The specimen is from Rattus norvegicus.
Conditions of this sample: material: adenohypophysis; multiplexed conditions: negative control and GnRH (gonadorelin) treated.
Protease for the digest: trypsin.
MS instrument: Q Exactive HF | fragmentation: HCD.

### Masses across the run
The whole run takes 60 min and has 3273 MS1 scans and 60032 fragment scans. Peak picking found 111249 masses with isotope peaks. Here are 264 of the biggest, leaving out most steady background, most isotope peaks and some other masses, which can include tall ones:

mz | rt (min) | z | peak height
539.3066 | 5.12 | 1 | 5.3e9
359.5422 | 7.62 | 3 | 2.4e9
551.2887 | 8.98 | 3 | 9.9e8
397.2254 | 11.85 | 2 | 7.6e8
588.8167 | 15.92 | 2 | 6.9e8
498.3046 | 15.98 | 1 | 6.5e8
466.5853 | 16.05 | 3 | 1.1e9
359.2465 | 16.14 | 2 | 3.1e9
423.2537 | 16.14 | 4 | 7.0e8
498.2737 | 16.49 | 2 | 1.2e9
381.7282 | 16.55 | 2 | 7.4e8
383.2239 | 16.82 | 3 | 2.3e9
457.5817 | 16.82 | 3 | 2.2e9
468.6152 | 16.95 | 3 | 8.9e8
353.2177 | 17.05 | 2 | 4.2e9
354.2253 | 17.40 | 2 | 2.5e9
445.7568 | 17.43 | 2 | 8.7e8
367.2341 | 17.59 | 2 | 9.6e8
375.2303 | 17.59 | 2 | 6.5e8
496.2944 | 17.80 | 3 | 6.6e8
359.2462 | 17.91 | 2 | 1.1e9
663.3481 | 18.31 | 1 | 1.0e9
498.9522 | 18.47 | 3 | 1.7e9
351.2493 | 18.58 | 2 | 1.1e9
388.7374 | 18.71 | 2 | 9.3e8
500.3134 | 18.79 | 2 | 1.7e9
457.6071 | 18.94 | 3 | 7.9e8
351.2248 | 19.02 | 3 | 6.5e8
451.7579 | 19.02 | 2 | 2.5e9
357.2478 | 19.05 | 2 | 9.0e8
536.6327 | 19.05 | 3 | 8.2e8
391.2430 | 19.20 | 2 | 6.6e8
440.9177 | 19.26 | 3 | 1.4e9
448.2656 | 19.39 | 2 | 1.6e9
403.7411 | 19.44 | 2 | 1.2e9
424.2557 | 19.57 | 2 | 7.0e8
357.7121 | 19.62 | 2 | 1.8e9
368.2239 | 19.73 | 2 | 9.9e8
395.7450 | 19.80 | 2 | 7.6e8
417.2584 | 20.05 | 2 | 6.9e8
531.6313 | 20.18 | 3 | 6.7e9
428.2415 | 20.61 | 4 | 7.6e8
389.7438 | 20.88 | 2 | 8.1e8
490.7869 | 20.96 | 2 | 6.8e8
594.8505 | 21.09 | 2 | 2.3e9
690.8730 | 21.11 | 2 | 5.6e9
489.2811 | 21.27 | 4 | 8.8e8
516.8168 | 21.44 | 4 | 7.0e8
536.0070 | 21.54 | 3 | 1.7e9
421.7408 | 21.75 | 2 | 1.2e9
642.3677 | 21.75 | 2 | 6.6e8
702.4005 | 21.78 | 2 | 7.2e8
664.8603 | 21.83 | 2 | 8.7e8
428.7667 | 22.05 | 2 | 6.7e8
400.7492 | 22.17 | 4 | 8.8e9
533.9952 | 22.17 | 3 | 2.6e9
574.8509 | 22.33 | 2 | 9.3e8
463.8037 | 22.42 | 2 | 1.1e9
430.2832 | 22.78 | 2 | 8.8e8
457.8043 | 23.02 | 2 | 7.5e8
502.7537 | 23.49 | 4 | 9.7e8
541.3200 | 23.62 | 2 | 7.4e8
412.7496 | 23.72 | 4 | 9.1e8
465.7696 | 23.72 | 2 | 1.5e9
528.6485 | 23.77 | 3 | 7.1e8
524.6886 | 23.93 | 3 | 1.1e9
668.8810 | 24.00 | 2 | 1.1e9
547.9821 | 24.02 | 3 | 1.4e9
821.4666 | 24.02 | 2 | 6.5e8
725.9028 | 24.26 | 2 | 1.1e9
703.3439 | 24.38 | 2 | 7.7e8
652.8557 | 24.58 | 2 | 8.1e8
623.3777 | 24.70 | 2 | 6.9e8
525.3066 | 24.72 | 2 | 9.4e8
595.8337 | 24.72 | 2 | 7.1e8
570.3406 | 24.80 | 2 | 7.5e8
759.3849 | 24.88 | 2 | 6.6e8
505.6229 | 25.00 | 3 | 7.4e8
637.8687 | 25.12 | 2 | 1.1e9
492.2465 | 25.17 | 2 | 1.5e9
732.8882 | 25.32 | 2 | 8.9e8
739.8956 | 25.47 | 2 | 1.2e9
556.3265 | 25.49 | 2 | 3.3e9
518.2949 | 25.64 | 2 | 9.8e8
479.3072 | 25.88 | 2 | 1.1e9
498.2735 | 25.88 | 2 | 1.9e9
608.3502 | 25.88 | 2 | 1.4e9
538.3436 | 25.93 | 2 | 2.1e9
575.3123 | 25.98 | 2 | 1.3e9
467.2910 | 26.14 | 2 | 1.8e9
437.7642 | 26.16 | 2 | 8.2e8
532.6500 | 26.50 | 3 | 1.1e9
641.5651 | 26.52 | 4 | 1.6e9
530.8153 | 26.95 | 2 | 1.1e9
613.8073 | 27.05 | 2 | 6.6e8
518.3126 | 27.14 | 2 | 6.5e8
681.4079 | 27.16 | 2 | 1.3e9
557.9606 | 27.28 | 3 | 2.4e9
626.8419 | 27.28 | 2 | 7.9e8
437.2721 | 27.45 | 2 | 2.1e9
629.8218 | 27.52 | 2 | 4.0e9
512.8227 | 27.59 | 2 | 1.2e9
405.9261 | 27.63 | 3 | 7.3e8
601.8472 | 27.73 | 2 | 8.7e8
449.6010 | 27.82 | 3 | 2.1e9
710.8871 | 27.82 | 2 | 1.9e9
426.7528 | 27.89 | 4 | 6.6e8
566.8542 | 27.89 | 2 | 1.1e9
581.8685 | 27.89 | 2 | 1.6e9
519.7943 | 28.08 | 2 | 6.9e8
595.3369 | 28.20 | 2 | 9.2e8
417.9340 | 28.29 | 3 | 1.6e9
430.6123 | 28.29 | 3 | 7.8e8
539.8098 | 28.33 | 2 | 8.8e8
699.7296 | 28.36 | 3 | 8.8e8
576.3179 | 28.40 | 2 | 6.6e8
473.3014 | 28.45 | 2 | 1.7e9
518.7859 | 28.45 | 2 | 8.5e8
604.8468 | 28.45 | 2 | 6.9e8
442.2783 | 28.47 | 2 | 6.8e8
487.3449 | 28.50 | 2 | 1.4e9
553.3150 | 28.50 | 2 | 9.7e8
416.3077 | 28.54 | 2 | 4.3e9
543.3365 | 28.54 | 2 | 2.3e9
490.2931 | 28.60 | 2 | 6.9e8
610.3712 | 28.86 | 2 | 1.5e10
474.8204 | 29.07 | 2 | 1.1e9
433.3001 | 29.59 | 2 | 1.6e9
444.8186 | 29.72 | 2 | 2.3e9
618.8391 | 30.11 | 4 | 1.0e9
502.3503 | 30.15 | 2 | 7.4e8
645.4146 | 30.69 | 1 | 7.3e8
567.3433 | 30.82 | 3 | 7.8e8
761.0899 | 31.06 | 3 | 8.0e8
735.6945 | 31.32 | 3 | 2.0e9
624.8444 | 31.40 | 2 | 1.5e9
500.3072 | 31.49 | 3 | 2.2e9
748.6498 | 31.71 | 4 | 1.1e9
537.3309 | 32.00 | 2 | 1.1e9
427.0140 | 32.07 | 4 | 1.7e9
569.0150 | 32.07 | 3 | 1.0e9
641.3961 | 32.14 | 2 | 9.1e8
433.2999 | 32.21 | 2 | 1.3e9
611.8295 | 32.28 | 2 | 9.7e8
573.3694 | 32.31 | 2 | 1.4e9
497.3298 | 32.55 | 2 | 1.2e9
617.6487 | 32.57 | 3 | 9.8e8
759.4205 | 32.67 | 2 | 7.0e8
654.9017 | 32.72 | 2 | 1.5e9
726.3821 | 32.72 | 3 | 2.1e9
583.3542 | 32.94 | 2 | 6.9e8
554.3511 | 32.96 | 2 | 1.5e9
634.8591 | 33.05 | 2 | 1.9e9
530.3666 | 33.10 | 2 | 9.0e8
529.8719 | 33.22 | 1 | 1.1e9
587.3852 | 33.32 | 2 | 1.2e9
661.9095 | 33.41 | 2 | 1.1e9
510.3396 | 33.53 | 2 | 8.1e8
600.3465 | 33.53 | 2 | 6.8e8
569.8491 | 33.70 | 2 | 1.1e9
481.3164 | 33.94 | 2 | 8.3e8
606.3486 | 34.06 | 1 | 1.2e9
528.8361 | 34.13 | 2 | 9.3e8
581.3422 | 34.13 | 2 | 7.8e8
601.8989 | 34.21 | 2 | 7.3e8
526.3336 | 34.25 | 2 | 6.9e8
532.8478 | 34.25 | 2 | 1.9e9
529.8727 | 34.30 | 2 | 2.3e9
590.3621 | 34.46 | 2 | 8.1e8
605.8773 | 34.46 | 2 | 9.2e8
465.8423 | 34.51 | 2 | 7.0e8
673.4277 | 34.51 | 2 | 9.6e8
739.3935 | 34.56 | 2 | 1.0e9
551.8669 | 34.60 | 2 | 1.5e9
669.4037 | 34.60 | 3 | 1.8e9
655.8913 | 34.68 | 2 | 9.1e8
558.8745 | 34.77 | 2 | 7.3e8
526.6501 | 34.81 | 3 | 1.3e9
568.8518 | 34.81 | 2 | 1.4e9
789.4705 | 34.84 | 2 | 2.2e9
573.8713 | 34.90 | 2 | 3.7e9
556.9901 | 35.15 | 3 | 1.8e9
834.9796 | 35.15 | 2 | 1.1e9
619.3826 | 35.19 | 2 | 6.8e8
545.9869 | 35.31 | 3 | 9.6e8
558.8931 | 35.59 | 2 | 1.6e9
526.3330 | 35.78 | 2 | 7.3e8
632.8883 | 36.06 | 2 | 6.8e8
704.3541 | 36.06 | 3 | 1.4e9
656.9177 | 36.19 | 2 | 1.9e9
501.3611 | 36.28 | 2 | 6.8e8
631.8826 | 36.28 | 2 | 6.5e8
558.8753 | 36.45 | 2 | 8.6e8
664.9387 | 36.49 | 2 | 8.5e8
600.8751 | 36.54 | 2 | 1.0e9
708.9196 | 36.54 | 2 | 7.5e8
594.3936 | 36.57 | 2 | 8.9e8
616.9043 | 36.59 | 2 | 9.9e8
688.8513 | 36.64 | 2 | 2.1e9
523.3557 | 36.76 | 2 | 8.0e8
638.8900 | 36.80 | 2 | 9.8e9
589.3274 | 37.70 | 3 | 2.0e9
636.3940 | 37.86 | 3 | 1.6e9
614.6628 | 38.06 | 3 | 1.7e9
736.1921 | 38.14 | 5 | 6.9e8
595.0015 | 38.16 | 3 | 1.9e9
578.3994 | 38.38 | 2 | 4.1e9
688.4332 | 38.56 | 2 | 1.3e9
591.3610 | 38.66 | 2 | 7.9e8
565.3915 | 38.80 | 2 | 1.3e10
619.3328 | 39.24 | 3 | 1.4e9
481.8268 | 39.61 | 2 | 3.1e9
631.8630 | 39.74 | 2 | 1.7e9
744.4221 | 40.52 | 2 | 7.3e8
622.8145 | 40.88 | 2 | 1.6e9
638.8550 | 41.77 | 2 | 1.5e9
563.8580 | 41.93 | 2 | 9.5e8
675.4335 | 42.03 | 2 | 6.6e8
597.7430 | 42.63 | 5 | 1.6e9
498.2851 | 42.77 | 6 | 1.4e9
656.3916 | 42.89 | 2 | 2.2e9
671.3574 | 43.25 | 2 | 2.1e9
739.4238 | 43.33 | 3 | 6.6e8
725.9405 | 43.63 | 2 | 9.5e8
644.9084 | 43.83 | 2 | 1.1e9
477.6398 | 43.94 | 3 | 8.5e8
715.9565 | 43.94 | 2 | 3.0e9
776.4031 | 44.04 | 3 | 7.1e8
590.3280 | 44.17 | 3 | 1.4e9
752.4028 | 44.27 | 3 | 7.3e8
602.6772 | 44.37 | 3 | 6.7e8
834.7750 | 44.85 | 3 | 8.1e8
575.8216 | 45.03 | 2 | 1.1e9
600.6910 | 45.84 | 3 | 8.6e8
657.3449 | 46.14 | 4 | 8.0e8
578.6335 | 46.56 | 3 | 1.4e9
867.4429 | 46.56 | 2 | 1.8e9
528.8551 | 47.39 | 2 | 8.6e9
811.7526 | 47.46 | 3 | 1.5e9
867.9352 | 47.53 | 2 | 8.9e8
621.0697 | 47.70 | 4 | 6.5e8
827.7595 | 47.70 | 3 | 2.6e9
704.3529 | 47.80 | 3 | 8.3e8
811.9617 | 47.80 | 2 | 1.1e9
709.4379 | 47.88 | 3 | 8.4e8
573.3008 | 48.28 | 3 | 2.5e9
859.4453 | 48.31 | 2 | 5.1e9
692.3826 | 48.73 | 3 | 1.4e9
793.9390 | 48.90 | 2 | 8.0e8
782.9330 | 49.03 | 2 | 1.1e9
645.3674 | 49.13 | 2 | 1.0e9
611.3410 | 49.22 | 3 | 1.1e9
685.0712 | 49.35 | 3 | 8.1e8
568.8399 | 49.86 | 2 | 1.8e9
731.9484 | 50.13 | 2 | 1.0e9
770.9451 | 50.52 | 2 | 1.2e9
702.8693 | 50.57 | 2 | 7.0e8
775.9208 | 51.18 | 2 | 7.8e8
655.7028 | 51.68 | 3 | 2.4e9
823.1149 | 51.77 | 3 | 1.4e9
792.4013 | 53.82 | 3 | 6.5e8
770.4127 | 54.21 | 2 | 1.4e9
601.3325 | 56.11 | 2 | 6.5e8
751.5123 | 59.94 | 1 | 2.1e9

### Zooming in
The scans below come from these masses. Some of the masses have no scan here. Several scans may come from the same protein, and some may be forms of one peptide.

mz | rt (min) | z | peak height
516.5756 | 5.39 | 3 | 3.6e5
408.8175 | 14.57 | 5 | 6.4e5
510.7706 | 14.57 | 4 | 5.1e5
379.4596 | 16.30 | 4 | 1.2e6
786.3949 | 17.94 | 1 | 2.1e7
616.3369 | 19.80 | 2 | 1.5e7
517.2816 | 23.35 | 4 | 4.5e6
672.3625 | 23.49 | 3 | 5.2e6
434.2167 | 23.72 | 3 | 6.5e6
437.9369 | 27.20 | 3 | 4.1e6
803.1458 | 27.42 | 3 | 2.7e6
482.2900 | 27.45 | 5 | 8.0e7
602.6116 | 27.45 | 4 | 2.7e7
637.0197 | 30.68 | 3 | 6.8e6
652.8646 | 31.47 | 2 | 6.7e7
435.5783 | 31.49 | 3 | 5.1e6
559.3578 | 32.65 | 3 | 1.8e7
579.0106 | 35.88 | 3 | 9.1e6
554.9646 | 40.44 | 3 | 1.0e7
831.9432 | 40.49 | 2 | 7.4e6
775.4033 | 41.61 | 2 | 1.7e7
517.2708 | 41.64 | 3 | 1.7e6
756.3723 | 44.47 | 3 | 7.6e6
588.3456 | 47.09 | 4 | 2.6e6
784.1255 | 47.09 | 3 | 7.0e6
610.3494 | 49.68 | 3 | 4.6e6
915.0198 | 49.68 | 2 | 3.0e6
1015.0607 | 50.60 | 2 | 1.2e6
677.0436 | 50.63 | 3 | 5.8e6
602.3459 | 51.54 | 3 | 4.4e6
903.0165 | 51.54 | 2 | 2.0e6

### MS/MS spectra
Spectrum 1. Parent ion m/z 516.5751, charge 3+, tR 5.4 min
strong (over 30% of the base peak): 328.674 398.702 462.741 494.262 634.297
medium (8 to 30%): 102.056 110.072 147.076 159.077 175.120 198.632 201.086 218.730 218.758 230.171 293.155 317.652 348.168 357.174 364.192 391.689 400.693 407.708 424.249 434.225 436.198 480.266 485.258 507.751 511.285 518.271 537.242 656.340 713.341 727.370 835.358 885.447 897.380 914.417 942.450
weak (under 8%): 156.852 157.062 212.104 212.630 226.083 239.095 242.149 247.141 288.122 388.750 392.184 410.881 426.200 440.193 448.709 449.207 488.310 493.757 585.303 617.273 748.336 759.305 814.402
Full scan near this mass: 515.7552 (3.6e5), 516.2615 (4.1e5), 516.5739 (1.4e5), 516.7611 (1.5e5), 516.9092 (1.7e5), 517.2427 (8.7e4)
Peak identities:
* 175.120 = y1+ +R
* 436.198 = y3+ +TC[Carbamidomethyl]
* 537.242 = y4+ +T
* 634.297 = y5+ +P
* 317.652 = y5++
* 748.336 = y6+ +N
* 835.358 = y7+ +S
* 424.249 = b2+ +[TMT6plex]-GH
* 212.630 = b2++
* 511.285 = b3+ +S
* 713.341 = b5+ +SD
* 357.174 = b5++
* 400.693 = b6++ +S
* 914.417 = b7+ +N
* 617.273 = y5-NH3+
* 247.141 = b3-H2O++
* 348.168 = b5-H2O++
* 391.689 = b6-H2O++
* 897.380 = b7-NH3+
* 448.709 = b7-H2O++
* 449.207 = b7-NH3++
* 110.072 = H immonium
* 230.171 = whole tag
Peptide matches: {"[TMT6plex]-GHSSDSNPTTC[Carbamidomethyl]R": "99%"}
From: Ribosomal RNA processing 12 (Rrp12, M0R3M8)

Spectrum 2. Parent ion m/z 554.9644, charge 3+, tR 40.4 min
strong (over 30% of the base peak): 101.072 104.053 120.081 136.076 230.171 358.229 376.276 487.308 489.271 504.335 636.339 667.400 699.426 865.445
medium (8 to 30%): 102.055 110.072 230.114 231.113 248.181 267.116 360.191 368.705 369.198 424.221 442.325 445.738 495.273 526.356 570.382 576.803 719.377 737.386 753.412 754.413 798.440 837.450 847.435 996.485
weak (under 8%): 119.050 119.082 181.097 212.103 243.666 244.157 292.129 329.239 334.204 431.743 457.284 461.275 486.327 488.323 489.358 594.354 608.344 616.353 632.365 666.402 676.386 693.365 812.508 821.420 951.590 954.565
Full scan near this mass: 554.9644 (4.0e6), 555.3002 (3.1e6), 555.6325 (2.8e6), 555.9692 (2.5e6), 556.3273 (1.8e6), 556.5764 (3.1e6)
Peak identities:
* 376.276 = y1+ +K[TMT6plex]
* 504.335 = y2+ +Q
* 667.400 = y3+ +Y
* 334.204 = y3++
* 798.440 = y4+ +M
* 358.229 = b1+ +[TMT6plex]-Q
* 489.271 = b2+ +M
* 636.339 = b3+ +F
* 737.386 = b4+ +T
* 865.445 = b5+ +Q
* 996.485 = b6+ +M
* 486.327 = y2-H2O+
* 487.308 = y2-NH3+
* 244.157 = y2-NH3++
* 719.377 = b4-H2O+
* 847.435 = b5-H2O+
* 461.275 = a2+
* 608.344 = a3+
* 837.450 = a5+
* 212.103 = TQ-H2O internal
* 230.114 = TQ internal
* 292.129 = YQ internal
* 101.072 = Q immonium
* 104.053 = M immonium
* 120.081 = F immonium
* 136.076 = Y immonium
* 230.171 = whole tag
Peptide matches: {"[TMT6plex]-QMFTQMYQK[TMT6plex]": "99%"}
From: Annexin (Anxa7, F7F6D1)

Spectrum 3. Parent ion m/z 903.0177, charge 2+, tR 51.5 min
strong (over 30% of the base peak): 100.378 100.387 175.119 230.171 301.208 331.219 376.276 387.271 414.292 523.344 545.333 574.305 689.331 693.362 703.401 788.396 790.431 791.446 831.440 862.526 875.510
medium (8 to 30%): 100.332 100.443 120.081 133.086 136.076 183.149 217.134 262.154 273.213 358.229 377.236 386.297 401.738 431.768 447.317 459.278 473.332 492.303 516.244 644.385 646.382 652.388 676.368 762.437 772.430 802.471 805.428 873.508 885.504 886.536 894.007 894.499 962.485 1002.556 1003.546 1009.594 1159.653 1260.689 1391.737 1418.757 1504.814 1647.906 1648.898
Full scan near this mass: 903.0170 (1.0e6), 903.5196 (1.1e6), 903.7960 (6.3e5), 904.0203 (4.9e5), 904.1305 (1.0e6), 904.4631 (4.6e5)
Peak identities:
* 175.119 = y1+ +R
* 387.271 = y3+ +VI
* 1159.653 = y11+
* 1260.689 = y12+ +T
* 1391.737 = y13+ +M
* 1504.814 = y14+ +L
* 301.208 = b1+ +[TMT6plex]-A
* 414.292 = b2+ +L
* 545.333 = b3+ +M
* 646.382 = b4+ +T
* 703.401 = b5+ +G
* 790.431 = b6+ +S
* 1418.757 = b12+
* 772.430 = b6-H2O+
* 885.504 = b7-H2O+
* 273.213 = a1+
* 386.297 = a2+
* 762.437 = a6+
* 894.007 = p-H2O++
* 894.499 = p-NH3++
* 516.244 = PGFVD internal
* 120.081 = F immonium
* 230.171 = whole tag
Peptide matches: {"[TMT6plex]-ALMTGSLPGFVDVIR": "99%"}
From: Similar to GPI7 (Predicted) (Pigg, A6KPG3)

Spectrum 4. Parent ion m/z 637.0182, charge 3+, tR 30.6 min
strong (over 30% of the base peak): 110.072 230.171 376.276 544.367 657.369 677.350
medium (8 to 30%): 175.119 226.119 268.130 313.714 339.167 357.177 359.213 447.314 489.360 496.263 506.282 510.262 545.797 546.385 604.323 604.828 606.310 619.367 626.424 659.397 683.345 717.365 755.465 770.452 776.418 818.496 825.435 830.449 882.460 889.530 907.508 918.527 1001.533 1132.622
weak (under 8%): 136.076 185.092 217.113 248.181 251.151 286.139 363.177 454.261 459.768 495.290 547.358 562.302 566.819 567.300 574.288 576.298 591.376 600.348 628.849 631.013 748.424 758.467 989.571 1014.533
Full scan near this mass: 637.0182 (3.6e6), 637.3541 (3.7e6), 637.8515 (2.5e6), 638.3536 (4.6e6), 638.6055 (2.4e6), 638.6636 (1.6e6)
Peak identities:
* 376.276 = y1+ +K[TMT6plex]
* 447.314 = y2+ +A
* 544.367 = y3+ +P
* 659.397 = y4+ +D
* 758.467 = y5+ +V
* 717.365 = b5+
* 830.449 = b6+ +L
* 1014.533 = b8+ +PS
* 576.298 = b9++ +H
* 683.345 = b11++ +VD
* 567.300 = b9-H2O++
* 631.013 = p-H2O+++
* 268.130 = EGV-H2O internal
* 286.139 = EGV internal
* 110.072 = H immonium
* 230.171 = whole tag
Peptide matches: {"[TMT6plex]-DEGVSLPSHVDPAK[TMT6plex]": "95%"}
From: Tight junction protein ZO-1 (Tjp1, A0A0G2K2P5)

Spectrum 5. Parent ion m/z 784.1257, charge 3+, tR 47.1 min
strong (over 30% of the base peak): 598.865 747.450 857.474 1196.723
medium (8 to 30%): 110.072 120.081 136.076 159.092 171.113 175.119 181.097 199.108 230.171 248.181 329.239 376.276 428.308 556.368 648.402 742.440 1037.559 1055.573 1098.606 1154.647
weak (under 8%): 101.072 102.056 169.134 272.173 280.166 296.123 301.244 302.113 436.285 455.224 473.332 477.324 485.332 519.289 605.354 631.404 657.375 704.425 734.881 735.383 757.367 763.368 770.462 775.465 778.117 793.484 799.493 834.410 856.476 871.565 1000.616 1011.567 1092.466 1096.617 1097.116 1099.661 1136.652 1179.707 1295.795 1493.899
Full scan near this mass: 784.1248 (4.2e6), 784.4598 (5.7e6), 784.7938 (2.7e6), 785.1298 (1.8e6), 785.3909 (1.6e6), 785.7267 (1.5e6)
Peak identities:
* 175.119 = y1+ +R
* 272.173 = y2+ +P
* 871.565 = y5+ +EIK[TMT6plex]
* 436.285 = y5++
* 1099.661 = y7+ +VE
* 1196.723 = y8+ +P
* 598.865 = y8++
* 1295.795 = y9+ +V
* 648.402 = y9++
* 1493.899 = y11+ +PT
* 747.450 = y11++
* 1011.567 = y16++
* 329.239 = b1+ +[TMT6plex]-V
* 428.308 = b2+ +V
* 485.332 = b3+ +G
* 556.368 = b4+ +A
* 742.440 = b5+ +W
* 857.474 = b6+ +D
* 1055.573 = b8+ +PT
* 1154.647 = b9+ +V
* 1179.707 = y8-NH3+
* 1037.559 = b8-H2O+
* 301.244 = a1+
* 778.117 = p-H2O+++
* 171.113 = PT-CO internal
* 181.097 = PT-H2O internal
* 199.108 = PT internal
* 302.113 = WD internal
* 102.056 = E immonium
* 159.092 = W immonium
* 230.171 = whole tag
Peptide matches: {"[TMT6plex]-VVGAWDPTVPVEEIK[TMT6plex]PR": "99%"}
From: Glutathione peroxidase (Gpx7, A0A8I6ARN0)

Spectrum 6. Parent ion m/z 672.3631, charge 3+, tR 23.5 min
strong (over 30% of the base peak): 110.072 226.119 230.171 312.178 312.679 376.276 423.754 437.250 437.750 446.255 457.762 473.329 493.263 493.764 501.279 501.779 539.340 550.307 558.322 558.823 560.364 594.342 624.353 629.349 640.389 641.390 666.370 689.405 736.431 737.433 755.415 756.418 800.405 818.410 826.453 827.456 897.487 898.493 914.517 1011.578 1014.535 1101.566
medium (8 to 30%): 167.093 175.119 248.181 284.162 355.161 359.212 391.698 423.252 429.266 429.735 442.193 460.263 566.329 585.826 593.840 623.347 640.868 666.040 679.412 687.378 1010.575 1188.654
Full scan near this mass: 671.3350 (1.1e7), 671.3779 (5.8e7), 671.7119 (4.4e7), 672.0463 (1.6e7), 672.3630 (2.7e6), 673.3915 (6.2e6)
Peak identities:
* 376.276 = y1+ +K[TMT6plex]
* 473.329 = y2+ +P
* 560.364 = y3+ +S
* 689.405 = y4+ +E
* 914.517 = y6+ +PQ
* 457.762 = y6++
* 501.279 = y7++ +S
* 359.212 = b1+ +[TMT6plex]-E
* 460.263 = b2+ +T
* 818.410 = b6+
* 1014.535 = b8+ +PV
* 1101.566 = b9+ +S
* 897.487 = y6-NH3+
* 800.405 = b6-H2O+
* 284.162 = SPV internal
* 355.161 = PQE internal
* 442.193 = SPQE internal
* 230.171 = whole tag
Peptide matches: {"[TMT6plex]-ETPSSSPVSPQESPK[TMT6plex]": "99%"}
From: RCG57450 (rCG_57450, A6JH59)

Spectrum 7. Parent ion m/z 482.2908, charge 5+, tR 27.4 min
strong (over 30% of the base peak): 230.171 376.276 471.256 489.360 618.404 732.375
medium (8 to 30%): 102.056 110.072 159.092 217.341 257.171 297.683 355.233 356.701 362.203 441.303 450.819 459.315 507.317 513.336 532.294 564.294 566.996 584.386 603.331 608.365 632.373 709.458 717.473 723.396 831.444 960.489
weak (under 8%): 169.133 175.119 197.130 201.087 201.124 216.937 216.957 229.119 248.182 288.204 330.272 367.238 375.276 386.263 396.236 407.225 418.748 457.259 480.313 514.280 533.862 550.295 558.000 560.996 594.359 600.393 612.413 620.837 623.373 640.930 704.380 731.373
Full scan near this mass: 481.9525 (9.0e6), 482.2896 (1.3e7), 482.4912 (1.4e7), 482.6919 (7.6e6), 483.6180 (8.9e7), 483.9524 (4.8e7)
Peak identities:
* 376.276 = y1+ +K[TMT6plex]
* 513.336 = y2+ +H
* 257.171 = y2++
* 709.458 = y4+ +PV
* 355.233 = y4++
* 533.862 = y5++ +K[TMT6plex]
* 584.386 = y6++ +T
* 640.930 = y7++ +I
* 356.701 = b4++
* 407.225 = b5++ +T
* 471.256 = b6++ +Q
* 564.294 = b7++ +W
* 620.837 = b8++ +I
* 566.996 = b10+++ +TK[TMT6plex]
* 632.373 = b12+++ +PV
* 110.072 = H immonium
* 159.092 = W immonium
* 230.171 = whole tag
Peptide matches: {"[TMT6plex]-RNPDTQWITK[TMT6plex]PVHK[TMT6plex]": "99%"}
From: Large ribosomal subunit protein eL15 (Rpl15, P61314)

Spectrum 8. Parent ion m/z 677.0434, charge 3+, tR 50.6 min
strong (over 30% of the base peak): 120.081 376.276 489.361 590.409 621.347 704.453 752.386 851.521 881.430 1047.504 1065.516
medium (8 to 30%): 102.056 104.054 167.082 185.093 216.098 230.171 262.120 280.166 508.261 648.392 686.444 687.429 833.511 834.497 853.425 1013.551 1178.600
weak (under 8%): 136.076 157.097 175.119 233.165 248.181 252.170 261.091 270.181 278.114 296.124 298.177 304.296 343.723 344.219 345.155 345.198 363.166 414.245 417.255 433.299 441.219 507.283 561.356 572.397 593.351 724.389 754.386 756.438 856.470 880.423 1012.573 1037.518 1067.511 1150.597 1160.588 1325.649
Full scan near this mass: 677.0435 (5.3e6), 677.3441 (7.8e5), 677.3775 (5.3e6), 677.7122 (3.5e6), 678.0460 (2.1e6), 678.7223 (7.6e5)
Peak identities:
* 376.276 = y1+ +K[TMT6plex]
* 489.361 = y2+ +L
* 590.409 = y3+ +T
* 704.453 = y4+ +N
* 851.521 = y5+ +F
* 345.198 = b1+ +[TMT6plex]-D
* 508.261 = b2+ +Y
* 621.347 = b3+ +I
* 752.386 = b4+ +M
* 881.430 = b5+ +E
* 1065.516 = b7+ +PS
* 1178.600 = b8+ +I
* 572.397 = y3-H2O+
* 686.444 = y4-H2O+
* 687.429 = y4-NH3+
* 343.723 = y4-H2O++
* 344.219 = y4-NH3++
* 833.511 = y5-H2O+
* 834.497 = y5-NH3+
* 417.255 = y5-H2O++
* 1047.504 = b7-H2O+
* 1160.588 = b8-H2O+
* 593.351 = a3+
* 724.389 = a4+
* 1037.518 = a7+
* 1150.597 = a8+
* 157.097 = PS-CO internal
* 167.082 = PS-H2O internal
* 185.093 = PS internal
* 216.098 = NT internal
* 261.091 = ME internal
* 262.120 = FN internal
* 280.166 = PSI-H2O internal
* 298.177 = PSI internal
* 345.155 = FNT-H2O internal
* 363.166 = FNT internal
* 102.056 = E immonium
* 104.054 = M immonium
* 120.081 = F immonium
* 136.076 = Y immonium
* 230.171 = whole tag
Peptide matches: {"[TMT6plex]-DYIMEPSIFNTLK[TMT6plex]": "99%"}
From: Negative elongation factor complex member C/D (Nelfcd, A0A8I6B5Y3)

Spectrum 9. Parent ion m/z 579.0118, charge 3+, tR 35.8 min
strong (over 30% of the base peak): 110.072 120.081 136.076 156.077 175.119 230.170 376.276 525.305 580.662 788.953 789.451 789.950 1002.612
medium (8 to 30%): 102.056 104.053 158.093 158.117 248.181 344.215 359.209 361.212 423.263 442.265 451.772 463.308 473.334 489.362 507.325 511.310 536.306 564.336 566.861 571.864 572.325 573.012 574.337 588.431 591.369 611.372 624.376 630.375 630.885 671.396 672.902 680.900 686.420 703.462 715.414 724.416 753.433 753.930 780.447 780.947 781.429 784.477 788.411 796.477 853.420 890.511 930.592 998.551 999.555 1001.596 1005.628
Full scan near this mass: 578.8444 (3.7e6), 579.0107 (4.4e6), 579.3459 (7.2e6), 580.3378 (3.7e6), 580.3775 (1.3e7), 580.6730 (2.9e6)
Peak identities:
* 175.119 = y1+ +R
* 686.420 = y6+
* 890.511 = y8+ +GF
* 423.263 = b3++ +[TMT6plex]-EK[TMT6plex]E
* 451.772 = b4++ +G
* 525.305 = b5++ +F
* 630.375 = b7++ +PI
* 680.900 = b8++ +T
* 724.416 = b9++ +S
* 158.093 = y1-NH3+
* 715.414 = b9-H2O++
* 573.012 = p-H2O+++
* 102.056 = E immonium
* 120.081 = F immonium
* 230.170 = whole tag
Peptide matches: {"[TMT6plex]-EK[TMT6plex]EGFPITSLR": "60%", "[TMT6plex]-EK[TMT6plex]EGFPLTSIR": "35%"}
The sequence fits with Ile and with Leu.
From: Protein kinase domain-containing protein (AABR07040938.1, A0ABK0LRM0)

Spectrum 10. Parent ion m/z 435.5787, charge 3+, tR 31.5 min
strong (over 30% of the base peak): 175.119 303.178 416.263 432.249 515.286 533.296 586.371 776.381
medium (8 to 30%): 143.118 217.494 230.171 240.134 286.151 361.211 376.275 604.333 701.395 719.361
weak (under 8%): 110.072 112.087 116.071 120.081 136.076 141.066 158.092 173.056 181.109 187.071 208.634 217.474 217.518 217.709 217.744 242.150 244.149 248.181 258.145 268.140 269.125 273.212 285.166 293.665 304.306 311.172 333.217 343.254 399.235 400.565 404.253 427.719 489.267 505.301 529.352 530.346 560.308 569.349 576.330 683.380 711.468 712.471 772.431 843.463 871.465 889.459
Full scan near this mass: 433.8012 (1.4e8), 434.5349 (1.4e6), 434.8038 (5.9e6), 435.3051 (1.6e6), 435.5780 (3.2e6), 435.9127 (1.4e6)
Peak identities:
* 175.119 = y1+ +R
* 303.178 = y2+ +Q
* 416.263 = y3+ +I
* 208.634 = y3++
* 529.352 = y4+ +I
* 586.371 = y5+ +G
* 719.361 = b5+
* 776.381 = b6+ +G
* 889.459 = b7+ +I
* 158.092 = y1-NH3+
* 285.166 = y2-H2O+
* 286.151 = y2-NH3+
* 399.235 = y3-NH3+
* 242.150 = IQ internal
* 112.087 = R-NH3 immonium
* 230.171 = whole tag
Peptide matches: {"[TMT6plex]-SPASM[Oxidation]GIIQR": "95%"}
From: Glycerol-3-phosphate acyltransferase 3 (Gpat3, Q4V8J4)

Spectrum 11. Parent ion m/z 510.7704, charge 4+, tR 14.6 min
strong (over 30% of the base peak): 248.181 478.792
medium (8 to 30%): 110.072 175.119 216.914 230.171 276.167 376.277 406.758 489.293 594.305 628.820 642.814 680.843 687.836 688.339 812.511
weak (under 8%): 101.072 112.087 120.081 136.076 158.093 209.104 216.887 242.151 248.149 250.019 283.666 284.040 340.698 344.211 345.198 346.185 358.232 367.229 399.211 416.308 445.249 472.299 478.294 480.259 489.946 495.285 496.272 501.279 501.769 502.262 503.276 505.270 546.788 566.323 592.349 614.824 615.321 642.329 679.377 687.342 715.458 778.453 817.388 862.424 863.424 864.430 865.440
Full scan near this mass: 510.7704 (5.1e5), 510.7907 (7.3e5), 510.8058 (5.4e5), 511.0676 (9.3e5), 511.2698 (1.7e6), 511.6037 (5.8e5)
Peak identities:
* 175.119 = y1+ +R
* 399.211 = y3+ +HS
* 340.698 = y6++ +PAL
* 472.299 = b2+ +[TMT6plex]-EL
* 546.788 = b7++
* 680.843 = b10++ +PGN
* 158.093 = y1-NH3+
* 614.824 = b9-H2O++
* 110.072 = H immonium
* 112.087 = R-NH3 immonium
* 230.171 = whole tag
* 615.321 = b9-H2O++ M+1
Peptide matches: {"[TMT6plex]-ELHPDRDPGNPALHSR": "90%"}
From: DnaJ homolog subfamily C member 4 (Dnajc4, A0A8I6A600)

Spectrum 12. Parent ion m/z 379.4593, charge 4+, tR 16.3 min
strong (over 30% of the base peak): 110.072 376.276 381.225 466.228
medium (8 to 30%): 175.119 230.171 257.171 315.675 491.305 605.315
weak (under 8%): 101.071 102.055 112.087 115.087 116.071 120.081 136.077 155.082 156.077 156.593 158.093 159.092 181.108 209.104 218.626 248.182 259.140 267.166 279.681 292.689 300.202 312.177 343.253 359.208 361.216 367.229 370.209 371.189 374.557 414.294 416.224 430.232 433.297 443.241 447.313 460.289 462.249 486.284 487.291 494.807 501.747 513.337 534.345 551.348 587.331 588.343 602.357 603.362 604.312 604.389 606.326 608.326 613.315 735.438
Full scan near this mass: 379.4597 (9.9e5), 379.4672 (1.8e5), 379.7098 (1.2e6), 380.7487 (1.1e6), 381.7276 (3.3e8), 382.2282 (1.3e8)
Peak identities:
* 376.276 = y1+ +K[TMT6plex]
* 513.337 = y2+ +H
* 257.171 = y2++
* 292.689 = y3++ +A
* 443.241 = y5++ +WD
* 315.675 = b3++ +[TMT6plex]-RED
* 466.228 = b5++ +WD
* 501.747 = b6++ +A
* 613.315 = b3-NH3+
* 102.055 = E immonium
* 110.072 = H immonium
* 112.087 = R-NH3 immonium
* 159.092 = W immonium
* 230.171 = whole tag
Peptide matches: {"[TMT6plex]-REDWDAHK[TMT6plex]": "95%"}
From: Apical junction component 1 homolog (Ajm1, D3ZTF0)

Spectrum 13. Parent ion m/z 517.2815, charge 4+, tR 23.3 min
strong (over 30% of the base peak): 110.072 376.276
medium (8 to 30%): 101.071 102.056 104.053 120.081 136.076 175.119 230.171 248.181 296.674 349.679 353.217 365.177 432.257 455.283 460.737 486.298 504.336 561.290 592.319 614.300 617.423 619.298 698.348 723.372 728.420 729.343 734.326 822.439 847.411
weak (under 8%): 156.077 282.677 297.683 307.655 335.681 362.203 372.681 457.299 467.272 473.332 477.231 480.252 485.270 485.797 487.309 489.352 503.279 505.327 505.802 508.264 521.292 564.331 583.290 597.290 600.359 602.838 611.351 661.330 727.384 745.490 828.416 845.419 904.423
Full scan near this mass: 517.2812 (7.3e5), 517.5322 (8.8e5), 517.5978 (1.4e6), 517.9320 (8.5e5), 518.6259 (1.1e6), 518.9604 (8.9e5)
Peak identities:
* 376.276 = y1+ +K[TMT6plex]
* 504.336 = y2+ +Q
* 617.423 = y3+ +L
* 505.802 = y6++ +HQQ
* 611.351 = y8++ +PN
* 561.290 = b3+ +[TMT6plex]-AME
* 698.348 = b4+ +H
* 349.679 = b4++
* 845.419 = b5+ +F
* 597.290 = b8++ +PNH
* 487.309 = y2-NH3+
* 602.838 = y8-NH3++
* 101.071 = Q immonium
* 102.056 = E immonium
* 104.053 = M immonium
* 110.072 = H immonium
* 120.081 = F immonium
* 230.171 = whole tag
Peptide matches: {"[TMT6plex]-AMEHFPNHQQLQK[TMT6plex]": "99%"}
From: Zyg-11 family member B, cell cycle regulator (Zyg11b, F1M8P2)

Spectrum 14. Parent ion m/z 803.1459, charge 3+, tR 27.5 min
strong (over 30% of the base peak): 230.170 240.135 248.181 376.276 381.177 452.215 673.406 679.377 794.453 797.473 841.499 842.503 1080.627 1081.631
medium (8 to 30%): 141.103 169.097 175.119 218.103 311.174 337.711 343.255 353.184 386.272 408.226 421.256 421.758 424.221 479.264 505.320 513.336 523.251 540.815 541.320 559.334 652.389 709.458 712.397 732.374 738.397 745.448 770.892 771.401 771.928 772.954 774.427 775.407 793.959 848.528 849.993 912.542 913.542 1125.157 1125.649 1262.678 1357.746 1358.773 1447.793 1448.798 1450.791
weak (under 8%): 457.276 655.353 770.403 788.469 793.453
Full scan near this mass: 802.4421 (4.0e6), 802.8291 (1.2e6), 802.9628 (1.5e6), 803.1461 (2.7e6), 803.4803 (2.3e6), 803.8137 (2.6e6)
The same neutral mass as scan 7, in a different charge state and at about the same time. The peaks in common include that scan's y1+, y2+ and y4+.
Peak identities:
* 376.276 = y1+ +K[TMT6plex]
* 513.336 = y2+ +H
* 709.458 = y4+ +PV
* 848.528 = y10++
* 386.272 = b1+ +[TMT6plex]-R
* 712.397 = b4+ +NPD
* 849.993 = b10++
* 797.473 = p-NH3+++
* 230.170 = whole tag
Peptide matches: {"[TMT6plex]-RNPDTQWITK[TMT6plex]PVHK[TMT6plex]": "90%"}
From: Large ribosomal subunit protein eL15 (Rpl15, P61314)

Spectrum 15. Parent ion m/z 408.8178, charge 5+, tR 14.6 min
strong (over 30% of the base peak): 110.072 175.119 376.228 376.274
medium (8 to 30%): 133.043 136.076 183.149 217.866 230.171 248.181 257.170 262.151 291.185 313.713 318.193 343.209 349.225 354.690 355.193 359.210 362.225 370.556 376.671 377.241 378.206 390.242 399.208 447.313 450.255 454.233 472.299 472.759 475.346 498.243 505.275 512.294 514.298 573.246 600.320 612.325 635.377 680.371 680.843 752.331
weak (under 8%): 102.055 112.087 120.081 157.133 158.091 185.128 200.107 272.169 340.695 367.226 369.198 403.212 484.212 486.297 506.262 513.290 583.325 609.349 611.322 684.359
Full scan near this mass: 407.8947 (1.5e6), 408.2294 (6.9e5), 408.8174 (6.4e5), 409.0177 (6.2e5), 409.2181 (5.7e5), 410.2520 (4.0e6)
Same neutral mass as scan 11, in a different charge state and at about the same time. Recurring here: scan 11's b2+, b10++, y1+, y3+ and y6++.
Peak identities:
* 175.119 = y1+ +R
* 262.151 = y2+ +S
* 399.208 = y3+ +H
* 200.107 = y3++
* 512.294 = y4+ +L
* 583.325 = y5+ +A
* 680.371 = y6+ +P
* 340.695 = y6++
* 359.210 = b1+ +[TMT6plex]-E
* 472.299 = b2+ +L
* 609.349 = b3+ +H
* 680.843 = b10++
* 454.233 = b10+++
* 158.091 = y1-NH3+
* 484.212 = PDRD internal
* 102.055 = E immonium
* 110.072 = H immonium
* 112.087 = R-NH3 immonium
* 230.171 = whole tag
Peptide matches: {"[TMT6plex]-ELHPDRDPGNPALHSR": "99%"}
From: DnaJ homolog subfamily C member 4 (Dnajc4, A0A8I6A600)

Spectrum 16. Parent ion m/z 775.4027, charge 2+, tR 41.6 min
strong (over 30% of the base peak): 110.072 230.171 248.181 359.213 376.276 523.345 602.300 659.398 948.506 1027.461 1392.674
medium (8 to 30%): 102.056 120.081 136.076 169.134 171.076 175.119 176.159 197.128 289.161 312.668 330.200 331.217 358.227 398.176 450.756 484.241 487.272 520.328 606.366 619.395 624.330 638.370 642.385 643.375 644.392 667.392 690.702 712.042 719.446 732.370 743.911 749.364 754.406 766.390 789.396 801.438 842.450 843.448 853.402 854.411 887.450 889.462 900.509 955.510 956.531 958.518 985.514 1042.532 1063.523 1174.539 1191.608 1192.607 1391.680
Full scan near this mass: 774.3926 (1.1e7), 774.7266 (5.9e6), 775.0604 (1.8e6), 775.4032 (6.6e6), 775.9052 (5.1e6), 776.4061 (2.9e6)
Peak identities:
* 376.276 = y1+ +K[TMT6plex]
* 523.345 = y2+ +F
* 638.370 = y3+ +D
* 801.438 = y4+ +Y
* 948.506 = y5+ +F
* 1063.523 = y6+ +D
* 1191.608 = y7+ +Q
* 359.213 = b1+ +[TMT6plex]-E
* 487.272 = b2+ +Q
* 602.300 = b3+ +D
* 749.364 = b4+ +F
* 1027.461 = b6+ +YD
* 1174.539 = b7+ +F
* 331.217 = a1+
* 766.390 = p-H2O++
* 102.056 = E immonium
* 120.081 = F immonium
* 136.076 = Y immonium
* 230.171 = whole tag
* 1192.607 = y7+ M+1
Peptide matches: {"[TMT6plex]-EQDFYDFK[TMT6plex]": "99%"}
From: Glutathione peroxidase (Gpx7, A0A8I6ARN0)

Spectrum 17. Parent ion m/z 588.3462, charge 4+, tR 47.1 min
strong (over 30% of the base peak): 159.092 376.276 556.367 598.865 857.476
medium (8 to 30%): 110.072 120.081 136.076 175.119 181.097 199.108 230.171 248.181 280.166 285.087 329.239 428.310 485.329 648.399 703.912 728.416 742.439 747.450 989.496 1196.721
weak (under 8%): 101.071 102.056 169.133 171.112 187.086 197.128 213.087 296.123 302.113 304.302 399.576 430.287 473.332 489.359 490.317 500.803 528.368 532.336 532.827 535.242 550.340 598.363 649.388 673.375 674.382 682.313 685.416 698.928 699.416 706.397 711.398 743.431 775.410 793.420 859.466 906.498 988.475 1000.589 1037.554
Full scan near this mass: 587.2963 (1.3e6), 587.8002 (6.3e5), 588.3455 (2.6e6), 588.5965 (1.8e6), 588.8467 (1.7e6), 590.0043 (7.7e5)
Same neutral mass as scan 5, in a different charge state and at about the same time. The peaks in common include scan 5's b4+, b5+, b6+, y1+, y8+, y8++, y9++ and y11++.
Peak identities:
* 175.119 = y1+ +R
* 1000.589 = y6+
* 500.803 = y6++
* 550.340 = y7++ +V
* 1196.721 = y8+ +P
* 598.865 = y8++
* 399.576 = y8+++
* 648.399 = y9++ +V
* 698.928 = y10++ +T
* 747.450 = y11++ +P
* 329.239 = b1+ +[TMT6plex]-V
* 428.310 = b2+ +V
* 485.329 = b3+ +G
* 556.367 = b4+ +A
* 742.439 = b5+ +W
* 857.476 = b6+ +D
* 1037.554 = b8-H2O+
* 528.368 = a4+
* 169.133 = VP-CO internal
* 171.112 = PT-CO internal
* 181.097 = PT-H2O internal
* 197.128 = VP internal
* 199.108 = PT internal
* 213.087 = DP internal
* 302.113 = WD internal
* 102.056 = E immonium
* 159.092 = W immonium
* 230.171 = whole tag
Peptide matches: {"[TMT6plex]-VVGAWDPTVPVEEIK[TMT6plex]PR": "99%"}
From: Glutathione peroxidase (Gpx7, A0A8I6ARN0)

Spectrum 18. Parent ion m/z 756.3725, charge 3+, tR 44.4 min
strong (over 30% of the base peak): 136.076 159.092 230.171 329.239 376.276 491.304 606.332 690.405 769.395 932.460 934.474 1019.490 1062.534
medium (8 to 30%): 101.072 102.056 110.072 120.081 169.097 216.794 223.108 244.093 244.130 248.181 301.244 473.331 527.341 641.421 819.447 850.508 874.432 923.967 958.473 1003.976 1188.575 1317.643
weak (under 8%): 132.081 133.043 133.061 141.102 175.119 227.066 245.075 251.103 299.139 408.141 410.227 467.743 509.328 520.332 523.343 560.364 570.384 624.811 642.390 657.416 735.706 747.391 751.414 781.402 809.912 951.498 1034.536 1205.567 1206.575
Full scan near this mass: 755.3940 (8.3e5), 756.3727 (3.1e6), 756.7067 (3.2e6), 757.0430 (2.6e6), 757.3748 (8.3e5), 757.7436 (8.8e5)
Peak identities:
* 376.276 = y1+ +K[TMT6plex]
* 491.304 = y2+ +D
* 606.332 = y3+ +D
* 769.395 = y4+ +Y
* 932.460 = y5+ +Y
* 1019.490 = y6+ +S
* 1205.567 = y7+ +W
* 329.239 = b1+ +[TMT6plex]-V
* 527.341 = b3+ +PT
* 690.405 = b4+ +Y
* 819.447 = b5+ +E
* 934.474 = b6+ +D
* 1062.534 = b7+ +Q
* 509.328 = b3-H2O+
* 1317.643 = b9-H2O+
* 301.244 = a1+
* 1034.536 = a7+
* 223.108 = SY-CO internal
* 227.066 = ED-H2O internal
* 244.093 = DQ internal
* 245.075 = ED internal
* 251.103 = SY internal
* 408.141 = YED internal
* 101.072 = Q immonium
* 102.056 = E immonium
* 136.076 = Y immonium
* 159.092 = W immonium
* 230.171 = whole tag
* 1206.575 = y7+ M+1
Peptide matches: {"[TMT6plex]-VPTYEDQWSYYDDK[TMT6plex]": "99%"}
From: Tight junction protein ZO-1 (Tjp1, A0A0G2K2P5)

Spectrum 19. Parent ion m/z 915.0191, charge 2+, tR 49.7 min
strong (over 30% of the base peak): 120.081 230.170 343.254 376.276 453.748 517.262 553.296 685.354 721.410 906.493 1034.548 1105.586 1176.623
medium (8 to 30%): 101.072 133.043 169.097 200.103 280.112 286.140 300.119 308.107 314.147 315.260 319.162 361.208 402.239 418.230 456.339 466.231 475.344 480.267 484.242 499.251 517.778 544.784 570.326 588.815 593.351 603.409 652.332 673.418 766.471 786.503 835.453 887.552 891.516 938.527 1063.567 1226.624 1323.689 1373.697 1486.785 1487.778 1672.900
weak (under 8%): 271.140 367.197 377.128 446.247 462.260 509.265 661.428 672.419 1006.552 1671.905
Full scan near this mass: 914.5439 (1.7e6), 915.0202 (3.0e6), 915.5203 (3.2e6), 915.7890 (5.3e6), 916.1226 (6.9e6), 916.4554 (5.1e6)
Peak identities:
* 376.276 = y1+ +K[TMT6plex]
* 475.344 = y2+ +V
* 661.428 = y3+ +W
* 891.516 = y5+ +ET
* 1006.552 = y6+ +D
* 1063.567 = y7+ +G
* 1226.624 = y8+ +Y
* 1373.697 = y9+ +F
* 1486.785 = y10+ +I
* 343.254 = b1+ +[TMT6plex]-I
* 456.339 = b2+ +I
* 603.409 = b3+ +F
* 766.471 = b4+ +Y
* 938.527 = b6+ +GD
* 315.260 = a1+
* 120.081 = F immonium
* 230.170 = whole tag
* 1487.778 = y10+ M+1
Peptide matches: {"[TMT6plex]-IIFYGDETWVK[TMT6plex]": "99%"}
From: Similar to GPI7 (Predicted) (Pigg, A6KPG3)

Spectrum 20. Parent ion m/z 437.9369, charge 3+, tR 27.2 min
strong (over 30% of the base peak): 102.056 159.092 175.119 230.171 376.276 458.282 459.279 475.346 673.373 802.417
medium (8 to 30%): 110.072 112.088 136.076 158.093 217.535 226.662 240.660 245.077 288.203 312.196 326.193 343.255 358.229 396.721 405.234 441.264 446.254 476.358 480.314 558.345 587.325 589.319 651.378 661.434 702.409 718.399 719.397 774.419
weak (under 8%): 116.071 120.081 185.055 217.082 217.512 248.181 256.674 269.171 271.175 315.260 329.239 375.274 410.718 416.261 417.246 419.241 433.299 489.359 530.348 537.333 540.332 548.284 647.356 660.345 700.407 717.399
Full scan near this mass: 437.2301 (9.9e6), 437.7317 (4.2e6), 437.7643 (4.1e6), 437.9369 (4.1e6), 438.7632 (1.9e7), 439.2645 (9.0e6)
Peak identities:
* 376.276 = y1+ +K[TMT6plex]
* 475.346 = y2+ +V
* 343.255 = b1+ +[TMT6plex]-L
* 480.314 = b2+ +H
* 240.660 = b2++
* 537.333 = b3+ +G
* 269.171 = b3++
* 651.378 = b4+ +N
* 326.193 = b4++
* 410.718 = b5-NH3++
* 315.260 = a1+
* 110.072 = H immonium
* 159.092 = W immonium
* 230.171 = whole tag
Peptide matches: {"[TMT6plex]-LHGNWVK[TMT6plex]": "99%"}
From: Similar to GPI7 (Predicted) (Pigg, A6KPG3)

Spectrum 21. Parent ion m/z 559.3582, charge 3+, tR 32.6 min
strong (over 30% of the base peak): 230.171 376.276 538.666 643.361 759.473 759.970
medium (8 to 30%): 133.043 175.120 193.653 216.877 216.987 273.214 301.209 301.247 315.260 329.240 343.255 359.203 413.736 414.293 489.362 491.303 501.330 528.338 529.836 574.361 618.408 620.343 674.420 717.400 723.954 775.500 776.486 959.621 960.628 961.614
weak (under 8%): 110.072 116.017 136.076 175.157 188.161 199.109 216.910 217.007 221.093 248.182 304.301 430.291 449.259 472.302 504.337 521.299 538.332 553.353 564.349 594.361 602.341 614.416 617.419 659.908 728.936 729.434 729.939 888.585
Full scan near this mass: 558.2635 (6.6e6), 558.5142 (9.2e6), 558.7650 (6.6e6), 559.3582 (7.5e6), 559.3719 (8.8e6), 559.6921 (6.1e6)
Peak identities:
* 376.276 = y1+ +K[TMT6plex]
* 489.362 = y2+ +L
* 618.408 = y3+ +E
* 574.361 = y6++ +GK[TMT6plex]D
* 674.420 = y8++ +SI
* 329.240 = b1+ +[TMT6plex]-V
* 529.836 = b6++
* 594.361 = b7++ +E
* 301.247 = a1+
* 553.353 = p-H2O+++
* 230.171 = whole tag
Peptide matches: {"[TMT6plex]-VSIGK[TMT6plex]DELK[TMT6plex]": "99%"}
From: Negative elongation factor complex member C/D (Nelfcd, A0A8I6B5Y3)

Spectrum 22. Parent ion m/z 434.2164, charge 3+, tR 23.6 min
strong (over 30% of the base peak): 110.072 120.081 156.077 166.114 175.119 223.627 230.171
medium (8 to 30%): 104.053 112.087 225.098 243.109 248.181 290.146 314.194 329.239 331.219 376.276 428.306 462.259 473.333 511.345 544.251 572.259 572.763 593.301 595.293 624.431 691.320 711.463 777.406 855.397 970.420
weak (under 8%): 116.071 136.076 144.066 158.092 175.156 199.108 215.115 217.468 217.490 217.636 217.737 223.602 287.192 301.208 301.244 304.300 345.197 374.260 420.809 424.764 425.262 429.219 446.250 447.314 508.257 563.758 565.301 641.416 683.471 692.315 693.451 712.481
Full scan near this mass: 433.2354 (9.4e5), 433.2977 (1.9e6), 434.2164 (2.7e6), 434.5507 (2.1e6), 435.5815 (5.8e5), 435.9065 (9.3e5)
Peak identities:
* 175.119 = y1+ +R
* 166.114 = y2++ +R
* 446.250 = y3+ +D
* 223.627 = y3++
* 331.219 = b1+ +[TMT6plex]-T
* 462.259 = b2+ +M
* 593.301 = b3+ +M
* 855.397 = b5+ +FD
* 970.420 = b6+ +D
* 158.092 = y1-NH3+
* 314.194 = y2-NH3+
* 429.219 = y3-NH3+
* 215.115 = y3-NH3++
* 544.251 = y4-NH3+
* 691.320 = y5-NH3+
* 565.301 = a3+
* 104.053 = M immonium
* 112.087 = R-NH3 immonium
* 120.081 = F immonium
* 230.171 = whole tag
Peptide matches: {"[TMT6plex]-TMMFDDRR": "99%"}
From: Heterogeneous nuclear ribonucleoprotein K (Hnrnpk, A0A8L2QEP8)

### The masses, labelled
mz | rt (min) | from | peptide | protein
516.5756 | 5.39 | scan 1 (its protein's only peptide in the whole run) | [TMT6plex]-GHSSDSNPTTC[Carbamidomethyl]R | Rrp12 (rests on one peptide)
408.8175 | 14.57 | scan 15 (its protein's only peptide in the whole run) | [TMT6plex]-ELHPDRDPGNPALHSR | Dnajc4 (rests on one peptide)
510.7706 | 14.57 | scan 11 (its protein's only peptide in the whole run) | [TMT6plex]-ELHPDRDPGNPALHSR | Dnajc4 (rests on one peptide)
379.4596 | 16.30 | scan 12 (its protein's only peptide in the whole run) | [TMT6plex]-REDWDAHK[TMT6plex] | Ajm1 (rests on one peptide)
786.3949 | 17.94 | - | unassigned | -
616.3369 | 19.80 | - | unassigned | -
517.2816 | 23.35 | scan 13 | [TMT6plex]-AMEHFPNHQQLQK[TMT6plex] | Zyg11b
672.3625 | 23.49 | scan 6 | [TMT6plex]-ETPSSSPVSPQESPK[TMT6plex] | RCG57450 (A6JH59)
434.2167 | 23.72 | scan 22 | [TMT6plex]-TMMFDDRR | Hnrnpk
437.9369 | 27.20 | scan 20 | [TMT6plex]-LHGNWVK[TMT6plex] | Pigg
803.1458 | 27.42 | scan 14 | [TMT6plex]-RNPDTQWITK[TMT6plex]PVHK[TMT6plex] | Rpl15
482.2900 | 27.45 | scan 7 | [TMT6plex]-RNPDTQWITK[TMT6plex]PVHK[TMT6plex] | Rpl15
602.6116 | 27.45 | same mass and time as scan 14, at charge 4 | [TMT6plex]-RNPDTQWITK[TMT6plex]PVHK[TMT6plex] | Rpl15
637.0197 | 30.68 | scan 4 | [TMT6plex]-DEGVSLPSHVDPAK[TMT6plex] | Tjp1
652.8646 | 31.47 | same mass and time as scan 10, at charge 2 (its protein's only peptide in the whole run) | [TMT6plex]-SPASM[Oxidation]GIIQR | Gpat3 (rests on one peptide)
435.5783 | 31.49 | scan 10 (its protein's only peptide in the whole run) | [TMT6plex]-SPASM[Oxidation]GIIQR | Gpat3 (rests on one peptide)
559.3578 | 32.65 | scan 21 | [TMT6plex]-VSIGK[TMT6plex]DELK[TMT6plex] | Nelfcd
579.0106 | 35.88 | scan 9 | [TMT6plex]-EK[TMT6plex]EGFPITSLR (I or L uncertain) | Protein kinase domain-containing protein (A0ABK0LRM0)
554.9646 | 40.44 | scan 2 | [TMT6plex]-QMFTQMYQK[TMT6plex] | Anxa7
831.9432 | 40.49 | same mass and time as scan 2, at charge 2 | [TMT6plex]-QMFTQMYQK[TMT6plex] | Anxa7
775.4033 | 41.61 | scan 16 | [TMT6plex]-EQDFYDFK[TMT6plex] | Gpx7
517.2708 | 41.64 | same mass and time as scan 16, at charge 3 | [TMT6plex]-EQDFYDFK[TMT6plex] | Gpx7
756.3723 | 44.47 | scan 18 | [TMT6plex]-VPTYEDQWSYYDDK[TMT6plex] | Tjp1
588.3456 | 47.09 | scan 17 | [TMT6plex]-VVGAWDPTVPVEEIK[TMT6plex]PR | Gpx7
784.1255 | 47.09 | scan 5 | [TMT6plex]-VVGAWDPTVPVEEIK[TMT6plex]PR | Gpx7
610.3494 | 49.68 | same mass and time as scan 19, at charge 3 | [TMT6plex]-IIFYGDETWVK[TMT6plex] | Pigg
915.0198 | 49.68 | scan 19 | [TMT6plex]-IIFYGDETWVK[TMT6plex] | Pigg
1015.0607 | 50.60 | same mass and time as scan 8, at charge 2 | [TMT6plex]-DYIMEPSIFNTLK[TMT6plex] | Nelfcd
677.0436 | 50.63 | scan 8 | [TMT6plex]-DYIMEPSIFNTLK[TMT6plex] | Nelfcd
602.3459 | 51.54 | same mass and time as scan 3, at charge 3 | [TMT6plex]-ALMTGSLPGFVDVIR | Pigg
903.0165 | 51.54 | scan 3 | [TMT6plex]-ALMTGSLPGFVDVIR | Pigg

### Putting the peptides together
- Scans 3, 19 and 20: 3 peptides of Similar to GPI7 (Predicted) (Pigg, A6KPG3). These scans cover residues 121-135, 158-168 and 422-428 of its 1013 residues.
- Scans 4 and 18: 2 peptides of Tight junction protein ZO-1 (Tjp1, A0A0G2K2P5). These scans cover residues 988-1001 and 1084-1097 of its 1765 residues.
- Scans 5, 16 and 17: 2 peptides of Glutathione peroxidase (Gpx7, A0A8I6ARN0). These scans cover residues 21-28 and 154-170 of its 238 residues.
- Scans 8 and 21: 2 peptides of Negative elongation factor complex member C/D (Nelfcd, A0A8I6B5Y3). These scans cover residues 56-68 and 377-385 of its 591 residues.